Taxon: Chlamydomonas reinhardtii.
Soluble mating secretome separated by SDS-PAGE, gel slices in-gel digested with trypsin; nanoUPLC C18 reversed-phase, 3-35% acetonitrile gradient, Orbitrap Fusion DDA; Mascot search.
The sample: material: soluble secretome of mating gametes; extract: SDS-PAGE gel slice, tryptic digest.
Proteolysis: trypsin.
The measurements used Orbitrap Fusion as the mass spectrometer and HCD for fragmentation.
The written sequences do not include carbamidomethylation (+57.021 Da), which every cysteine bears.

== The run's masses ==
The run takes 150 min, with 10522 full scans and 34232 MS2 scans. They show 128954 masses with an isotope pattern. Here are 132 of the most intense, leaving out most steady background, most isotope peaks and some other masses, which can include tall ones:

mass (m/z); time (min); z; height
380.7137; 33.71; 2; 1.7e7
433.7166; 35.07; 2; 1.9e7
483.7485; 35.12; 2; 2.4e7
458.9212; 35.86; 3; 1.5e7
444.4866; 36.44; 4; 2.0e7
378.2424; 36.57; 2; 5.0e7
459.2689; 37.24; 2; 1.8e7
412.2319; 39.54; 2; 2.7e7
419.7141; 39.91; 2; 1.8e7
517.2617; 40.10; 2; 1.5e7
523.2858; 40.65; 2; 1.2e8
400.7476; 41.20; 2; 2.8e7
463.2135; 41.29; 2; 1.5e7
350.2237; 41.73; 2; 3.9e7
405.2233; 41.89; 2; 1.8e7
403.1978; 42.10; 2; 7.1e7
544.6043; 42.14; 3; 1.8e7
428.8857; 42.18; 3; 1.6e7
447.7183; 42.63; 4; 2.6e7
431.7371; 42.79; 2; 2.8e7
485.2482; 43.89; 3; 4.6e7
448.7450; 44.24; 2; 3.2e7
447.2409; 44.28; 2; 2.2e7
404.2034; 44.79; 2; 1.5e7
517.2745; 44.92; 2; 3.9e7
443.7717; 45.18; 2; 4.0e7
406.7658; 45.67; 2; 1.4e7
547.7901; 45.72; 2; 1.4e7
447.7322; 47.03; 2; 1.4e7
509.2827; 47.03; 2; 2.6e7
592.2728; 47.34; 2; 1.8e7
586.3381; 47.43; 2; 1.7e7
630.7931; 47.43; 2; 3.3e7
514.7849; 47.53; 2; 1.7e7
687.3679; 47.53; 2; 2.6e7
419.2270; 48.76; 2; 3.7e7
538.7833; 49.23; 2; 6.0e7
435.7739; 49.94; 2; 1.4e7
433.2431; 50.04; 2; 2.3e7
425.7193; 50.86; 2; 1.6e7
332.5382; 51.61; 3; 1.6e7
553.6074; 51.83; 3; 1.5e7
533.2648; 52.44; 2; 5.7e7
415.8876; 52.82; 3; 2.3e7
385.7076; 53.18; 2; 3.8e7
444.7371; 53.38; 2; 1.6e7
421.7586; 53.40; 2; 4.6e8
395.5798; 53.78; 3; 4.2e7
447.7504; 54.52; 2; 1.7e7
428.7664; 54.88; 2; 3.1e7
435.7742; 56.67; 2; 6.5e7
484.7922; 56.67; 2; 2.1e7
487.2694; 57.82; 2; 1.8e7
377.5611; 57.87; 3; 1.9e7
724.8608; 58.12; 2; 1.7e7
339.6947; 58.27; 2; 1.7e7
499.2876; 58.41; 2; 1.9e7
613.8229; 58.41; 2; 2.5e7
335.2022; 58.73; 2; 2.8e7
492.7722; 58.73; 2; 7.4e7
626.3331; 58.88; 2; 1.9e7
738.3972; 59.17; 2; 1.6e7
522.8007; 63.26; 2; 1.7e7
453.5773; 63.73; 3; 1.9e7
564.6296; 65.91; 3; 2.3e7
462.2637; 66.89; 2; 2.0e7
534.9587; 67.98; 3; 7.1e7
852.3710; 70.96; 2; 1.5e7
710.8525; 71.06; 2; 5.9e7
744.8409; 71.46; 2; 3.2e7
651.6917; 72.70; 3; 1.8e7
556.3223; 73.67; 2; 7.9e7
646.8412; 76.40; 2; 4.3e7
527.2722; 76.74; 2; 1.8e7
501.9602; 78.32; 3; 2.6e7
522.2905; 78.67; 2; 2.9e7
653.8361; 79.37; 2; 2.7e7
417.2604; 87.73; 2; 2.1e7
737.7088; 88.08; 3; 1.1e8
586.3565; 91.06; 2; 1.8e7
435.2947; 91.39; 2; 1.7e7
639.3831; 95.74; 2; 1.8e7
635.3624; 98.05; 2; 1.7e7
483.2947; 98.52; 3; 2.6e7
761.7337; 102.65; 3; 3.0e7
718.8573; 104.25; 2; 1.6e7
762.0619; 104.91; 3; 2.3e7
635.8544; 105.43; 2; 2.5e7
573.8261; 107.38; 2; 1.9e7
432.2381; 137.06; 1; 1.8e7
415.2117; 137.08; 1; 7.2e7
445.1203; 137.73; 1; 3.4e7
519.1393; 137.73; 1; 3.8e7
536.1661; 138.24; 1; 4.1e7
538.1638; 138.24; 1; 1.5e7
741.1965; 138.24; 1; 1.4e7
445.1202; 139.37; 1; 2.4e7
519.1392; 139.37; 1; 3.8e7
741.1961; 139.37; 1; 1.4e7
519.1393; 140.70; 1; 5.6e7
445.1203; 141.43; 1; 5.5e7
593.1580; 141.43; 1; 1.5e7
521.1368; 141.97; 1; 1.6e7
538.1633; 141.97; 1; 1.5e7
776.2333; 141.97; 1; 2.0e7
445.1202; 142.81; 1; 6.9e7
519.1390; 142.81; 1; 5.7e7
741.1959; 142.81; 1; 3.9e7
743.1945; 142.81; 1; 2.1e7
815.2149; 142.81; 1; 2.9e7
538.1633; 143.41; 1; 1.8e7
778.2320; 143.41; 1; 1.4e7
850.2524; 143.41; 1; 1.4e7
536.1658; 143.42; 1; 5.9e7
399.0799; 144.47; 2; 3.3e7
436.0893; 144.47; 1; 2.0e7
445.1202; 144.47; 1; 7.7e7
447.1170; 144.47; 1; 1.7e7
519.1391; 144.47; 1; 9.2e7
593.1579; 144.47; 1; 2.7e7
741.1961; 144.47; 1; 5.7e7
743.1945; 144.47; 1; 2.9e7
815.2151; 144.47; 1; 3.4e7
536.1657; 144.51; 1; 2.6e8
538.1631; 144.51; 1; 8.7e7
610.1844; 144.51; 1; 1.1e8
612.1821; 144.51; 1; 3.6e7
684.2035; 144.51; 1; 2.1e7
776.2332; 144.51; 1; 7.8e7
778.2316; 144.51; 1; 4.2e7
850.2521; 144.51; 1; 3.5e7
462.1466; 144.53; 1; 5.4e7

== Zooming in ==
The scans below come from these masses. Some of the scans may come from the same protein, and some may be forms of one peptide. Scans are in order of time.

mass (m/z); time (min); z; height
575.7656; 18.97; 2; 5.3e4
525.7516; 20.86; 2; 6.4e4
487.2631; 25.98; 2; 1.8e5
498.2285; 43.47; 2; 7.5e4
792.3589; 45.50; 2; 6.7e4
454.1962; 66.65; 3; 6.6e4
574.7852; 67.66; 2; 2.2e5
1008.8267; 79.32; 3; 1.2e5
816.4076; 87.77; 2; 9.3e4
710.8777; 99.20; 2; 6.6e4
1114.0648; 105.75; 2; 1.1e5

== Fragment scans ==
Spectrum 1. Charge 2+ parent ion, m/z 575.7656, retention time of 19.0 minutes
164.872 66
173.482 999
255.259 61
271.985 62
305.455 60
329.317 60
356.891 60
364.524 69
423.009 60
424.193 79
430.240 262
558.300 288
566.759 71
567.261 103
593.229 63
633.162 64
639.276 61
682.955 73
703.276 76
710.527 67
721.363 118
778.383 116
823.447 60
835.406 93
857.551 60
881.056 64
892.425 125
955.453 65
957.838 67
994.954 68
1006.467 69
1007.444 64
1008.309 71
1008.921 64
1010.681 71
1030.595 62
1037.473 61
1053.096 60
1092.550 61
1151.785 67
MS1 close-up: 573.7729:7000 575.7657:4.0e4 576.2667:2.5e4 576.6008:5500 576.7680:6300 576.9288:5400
Leading candidate: SGGGGGGYGAPASR
Conf.: 0.99
What each peak is:
ion	m/z
y4	430.240
y6	558.300
precursor-H2O²⁺	566.759
b8	593.229
b10-H2O	703.276
y7	721.363
y8	778.383
y9	835.406
y10	892.425
y12	1006.467

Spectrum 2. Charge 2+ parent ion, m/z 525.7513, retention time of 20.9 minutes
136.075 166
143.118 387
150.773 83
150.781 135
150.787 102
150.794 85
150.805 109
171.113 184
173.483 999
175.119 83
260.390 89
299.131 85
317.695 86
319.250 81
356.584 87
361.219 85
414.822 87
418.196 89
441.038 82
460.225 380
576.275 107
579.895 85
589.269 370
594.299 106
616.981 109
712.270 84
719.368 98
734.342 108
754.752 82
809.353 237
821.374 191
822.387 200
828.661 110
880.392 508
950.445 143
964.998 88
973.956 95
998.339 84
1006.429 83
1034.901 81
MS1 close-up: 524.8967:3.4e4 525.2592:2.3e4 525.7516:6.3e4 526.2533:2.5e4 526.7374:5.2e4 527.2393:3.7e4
Leading candidate: AVAGYEGGGGGR
Conf.: 0.90
What each peak is:
ion	m/z
imm. Y	136.075
a2	143.118
b2	171.113
y1	175.119
y6	460.225
y7	589.269
y9	809.353
y10	880.392

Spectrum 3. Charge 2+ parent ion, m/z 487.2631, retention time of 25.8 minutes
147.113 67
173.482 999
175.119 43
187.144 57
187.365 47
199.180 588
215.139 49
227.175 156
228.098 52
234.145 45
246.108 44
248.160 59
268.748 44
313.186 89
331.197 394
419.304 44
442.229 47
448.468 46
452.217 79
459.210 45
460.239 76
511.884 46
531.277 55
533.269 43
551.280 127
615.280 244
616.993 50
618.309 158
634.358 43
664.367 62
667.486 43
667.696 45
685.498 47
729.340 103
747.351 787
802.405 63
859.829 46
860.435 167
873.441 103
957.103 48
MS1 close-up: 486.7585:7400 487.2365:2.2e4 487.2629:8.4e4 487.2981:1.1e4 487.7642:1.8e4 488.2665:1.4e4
Leading candidate: IIESAEPSK
Conf.: 0.99
What each peak is:
ion	m/z
y1	147.113
a2	199.180
b2	227.175
y2	234.145
y3-H2O	313.186
y3	331.197
y4-H2O	442.229
y4	460.239
y5	531.277
y6	618.309
y7-H2O	729.340
y7	747.351
y8	860.435

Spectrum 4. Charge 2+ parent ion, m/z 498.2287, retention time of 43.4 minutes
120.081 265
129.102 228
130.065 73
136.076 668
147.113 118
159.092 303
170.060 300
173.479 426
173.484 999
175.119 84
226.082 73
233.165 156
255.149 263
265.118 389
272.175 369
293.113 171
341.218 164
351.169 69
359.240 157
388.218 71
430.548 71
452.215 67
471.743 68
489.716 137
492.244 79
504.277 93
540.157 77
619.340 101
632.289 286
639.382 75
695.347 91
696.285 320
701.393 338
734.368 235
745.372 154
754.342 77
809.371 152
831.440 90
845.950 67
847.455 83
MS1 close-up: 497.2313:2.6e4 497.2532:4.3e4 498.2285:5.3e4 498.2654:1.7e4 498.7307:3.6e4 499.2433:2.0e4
Leading candidate: WLDETGM[Oxidation]K
Conf.: 0.99
What each peak is:
ion	m/z
y1-H2O	129.102
y1	147.113
imm. W	159.092
a2	272.175
y3	351.169
y4-CH4SO	388.218
y4	452.215
precursor-NH3²⁺	489.716
y6-CH4SO	632.289
y6	696.285
y7-CH4SO	745.372
y7	809.371

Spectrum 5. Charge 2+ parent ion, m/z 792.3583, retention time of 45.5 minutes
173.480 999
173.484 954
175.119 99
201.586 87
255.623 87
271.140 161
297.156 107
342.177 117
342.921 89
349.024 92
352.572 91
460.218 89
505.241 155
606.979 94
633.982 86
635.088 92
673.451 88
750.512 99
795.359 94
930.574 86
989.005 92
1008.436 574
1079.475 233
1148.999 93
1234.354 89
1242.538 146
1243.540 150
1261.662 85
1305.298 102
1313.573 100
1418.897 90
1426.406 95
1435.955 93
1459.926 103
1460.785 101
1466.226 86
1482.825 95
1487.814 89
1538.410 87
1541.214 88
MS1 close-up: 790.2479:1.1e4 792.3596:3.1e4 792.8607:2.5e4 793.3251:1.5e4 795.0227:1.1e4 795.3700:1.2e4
Leading candidate: GAAAAYAPDAGYEGSGR
Conf.: 0.90
What each peak is:
ion	m/z
y1	175.119
b4	271.140
b5	342.177
b6	505.241
y10	1008.436
b12	1079.475
y12	1242.538
y12 M+1	1243.540
y13	1313.573

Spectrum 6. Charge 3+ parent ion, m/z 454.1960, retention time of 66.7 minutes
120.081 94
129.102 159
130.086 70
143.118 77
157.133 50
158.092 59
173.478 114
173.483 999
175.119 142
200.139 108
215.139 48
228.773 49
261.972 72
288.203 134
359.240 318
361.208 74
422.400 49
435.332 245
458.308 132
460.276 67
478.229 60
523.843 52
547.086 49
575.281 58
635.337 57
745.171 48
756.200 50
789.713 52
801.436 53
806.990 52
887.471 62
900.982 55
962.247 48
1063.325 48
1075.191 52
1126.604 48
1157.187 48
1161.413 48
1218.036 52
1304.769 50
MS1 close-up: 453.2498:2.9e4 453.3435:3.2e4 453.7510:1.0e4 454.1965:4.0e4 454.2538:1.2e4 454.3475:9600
Leading candidate: unidentified

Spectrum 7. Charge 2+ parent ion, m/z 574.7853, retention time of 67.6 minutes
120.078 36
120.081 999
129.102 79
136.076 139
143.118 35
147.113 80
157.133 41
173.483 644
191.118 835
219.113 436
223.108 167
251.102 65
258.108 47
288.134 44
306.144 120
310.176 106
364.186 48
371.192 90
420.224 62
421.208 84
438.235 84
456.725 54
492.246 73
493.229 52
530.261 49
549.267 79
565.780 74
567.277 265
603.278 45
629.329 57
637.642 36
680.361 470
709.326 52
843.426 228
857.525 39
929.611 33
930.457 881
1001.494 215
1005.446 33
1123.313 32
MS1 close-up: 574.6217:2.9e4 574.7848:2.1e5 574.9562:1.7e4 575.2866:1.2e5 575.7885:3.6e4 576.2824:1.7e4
Leading candidate: FASYLEQYK
Conf.: 0.99
What each peak is:
ion	m/z
imm. F	120.081
y1-H2O	129.102
imm. Y	136.076
y1	147.113
a2	191.118
b2	219.113
int SY-CO	223.108
int SY	251.102
int EQ	258.108
b3-H2O	288.134
b3	306.144
y2	310.176
int SYL	364.186
int LEQ	371.192
y3-H2O	420.224
y3-NH3	421.208
y3	438.235
y7-H2O²⁺	456.725
y8-H2O²⁺	492.246
int SYLE	493.229
y4-H2O	549.267
precursor-H2O²⁺	565.780
y4	567.277
y5	680.361
y6	843.426
y7	930.457
y8	1001.494

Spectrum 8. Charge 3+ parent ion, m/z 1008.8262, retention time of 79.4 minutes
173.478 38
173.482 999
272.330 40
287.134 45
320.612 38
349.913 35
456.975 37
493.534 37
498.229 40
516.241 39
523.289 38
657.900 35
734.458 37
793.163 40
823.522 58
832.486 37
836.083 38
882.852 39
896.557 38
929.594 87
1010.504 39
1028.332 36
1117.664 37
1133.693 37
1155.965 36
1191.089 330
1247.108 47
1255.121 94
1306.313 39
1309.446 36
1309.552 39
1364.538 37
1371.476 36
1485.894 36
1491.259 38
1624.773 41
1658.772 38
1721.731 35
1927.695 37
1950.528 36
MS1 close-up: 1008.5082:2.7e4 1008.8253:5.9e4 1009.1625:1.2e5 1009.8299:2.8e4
Leading candidate: TQTNAQPTYANIERPGVGVGEFTTSTER
Conf.: 0.60
What each peak is:
ion	m/z
y2-NH3	287.134
b5-H2O	498.229
b5	516.241
y19²⁺	1010.504
y22²⁺	1191.089
y23²⁺	1255.121

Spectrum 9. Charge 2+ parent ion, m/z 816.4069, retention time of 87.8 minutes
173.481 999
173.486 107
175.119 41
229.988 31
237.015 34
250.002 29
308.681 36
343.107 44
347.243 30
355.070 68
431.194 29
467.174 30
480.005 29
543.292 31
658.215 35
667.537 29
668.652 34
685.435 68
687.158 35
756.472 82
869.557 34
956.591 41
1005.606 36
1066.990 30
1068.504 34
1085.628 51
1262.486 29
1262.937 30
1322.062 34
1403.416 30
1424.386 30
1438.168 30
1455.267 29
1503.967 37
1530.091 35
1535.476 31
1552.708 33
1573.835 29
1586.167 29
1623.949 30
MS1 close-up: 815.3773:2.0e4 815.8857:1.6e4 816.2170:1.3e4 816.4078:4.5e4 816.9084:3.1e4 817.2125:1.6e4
Leading candidate: EACGEESLAGVQLLR
Conf.: 0.90
What each peak is:
ion	m/z
y1	175.119
b3-H2O	343.107
b6-H2O	658.215
y6	685.435
y7	756.472
y8	869.557
y9	956.591
y10	1085.628

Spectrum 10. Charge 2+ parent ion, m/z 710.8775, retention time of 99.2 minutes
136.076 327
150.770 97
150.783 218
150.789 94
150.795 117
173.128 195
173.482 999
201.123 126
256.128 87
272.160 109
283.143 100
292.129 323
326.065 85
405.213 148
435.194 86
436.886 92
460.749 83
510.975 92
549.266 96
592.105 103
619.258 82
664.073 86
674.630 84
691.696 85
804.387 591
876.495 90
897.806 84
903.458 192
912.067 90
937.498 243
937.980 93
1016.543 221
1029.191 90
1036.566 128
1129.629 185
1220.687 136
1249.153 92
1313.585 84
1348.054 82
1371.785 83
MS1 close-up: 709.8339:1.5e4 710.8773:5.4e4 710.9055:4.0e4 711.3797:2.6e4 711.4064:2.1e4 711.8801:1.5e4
Leading candidate: YQLLVPASWESK
Conf.: 0.90
What each peak is:
ion	m/z
imm. Y	136.076
int PAS	256.128
b2	292.129
b3	405.213
y4	549.266
y7	804.387
y8	903.458
y9	1016.543
y10	1129.629

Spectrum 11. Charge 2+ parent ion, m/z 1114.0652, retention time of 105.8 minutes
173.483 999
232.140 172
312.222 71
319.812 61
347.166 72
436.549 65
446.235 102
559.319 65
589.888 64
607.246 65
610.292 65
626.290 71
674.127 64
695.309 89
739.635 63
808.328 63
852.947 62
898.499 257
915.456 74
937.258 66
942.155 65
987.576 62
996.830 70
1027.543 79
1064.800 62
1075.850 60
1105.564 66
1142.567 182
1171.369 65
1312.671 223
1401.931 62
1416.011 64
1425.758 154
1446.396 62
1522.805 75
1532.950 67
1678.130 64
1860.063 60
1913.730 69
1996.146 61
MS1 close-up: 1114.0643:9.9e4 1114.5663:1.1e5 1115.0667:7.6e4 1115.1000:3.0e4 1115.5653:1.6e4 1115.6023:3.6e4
Leading candidate: ATGNGTAASALGLDEPIELVDGR
Conf.: 0.90
What each peak is:
ion	m/z
y2	232.140
y3	347.166
y4	446.235
y5	559.319
b8-H2O	626.290
y8	898.499
b11	915.456
y9	1027.543
y10	1142.567
y12	1312.671
y13	1425.758

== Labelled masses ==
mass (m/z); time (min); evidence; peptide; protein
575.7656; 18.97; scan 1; SGGGGGGYGAPASR; RRM domain-containing protein (A0A2K3E0V2)
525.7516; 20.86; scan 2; AVAGYEGGGGGR; RRM domain-containing protein (A0A2K3E0V2)
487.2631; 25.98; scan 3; IIESAEPSK; Protein MEMO1 (A0A2K3E1W3)
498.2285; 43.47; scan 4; WLDETGM[Oxidation]K; Protein MEMO1 (A0A2K3E1W3)
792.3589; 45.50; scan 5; GAAAAYAPDAGYEGSGR; RRM domain-containing protein (A0A2K3E0V2)
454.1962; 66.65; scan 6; unknown; -
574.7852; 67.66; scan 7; FASYLEQYK; Protein MEMO1 (A0A2K3E1W3)
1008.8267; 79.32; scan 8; TQTNAQPTYANIERPGVGVGEFTTSTER (uncertain); RRM domain-containing protein (A0A2K3E0V2), if the peptide is right
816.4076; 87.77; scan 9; EACGEESLAGVQLLR; PsbP C-terminal domain-containing protein (A0A2K3CV74)
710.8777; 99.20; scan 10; YQLLVPASWESK; PsbP C-terminal domain-containing protein (A0A2K3CV74)
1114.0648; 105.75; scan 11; ATGNGTAASALGLDEPIELVDGR; dihydropyrimidine dehydrogenase (NADP(+)) (A0A2K3D064)

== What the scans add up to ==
- Scans 1, 2 and 5: 3 peptides of RRM domain-containing protein (CHLRE_02g084750v5, A0A2K3E0V2). These scans cover residues 346-357, 724-737 and 761-777 of its 802 residues. Scan 8 may belong here too.
- Scans 3, 4 and 7: 3 peptides of Protein MEMO1 (CHLRE_02g096200v5, A0A2K3E1W3). These scans cover residues 211-236 of its 291 residues.
- Scans 9 and 10: 2 peptides of PsbP C-terminal domain-containing protein (CHLRE_16g678851v5, A0A2K3CV74). These scans cover residues 138-149 and 261-275 of its 285 residues.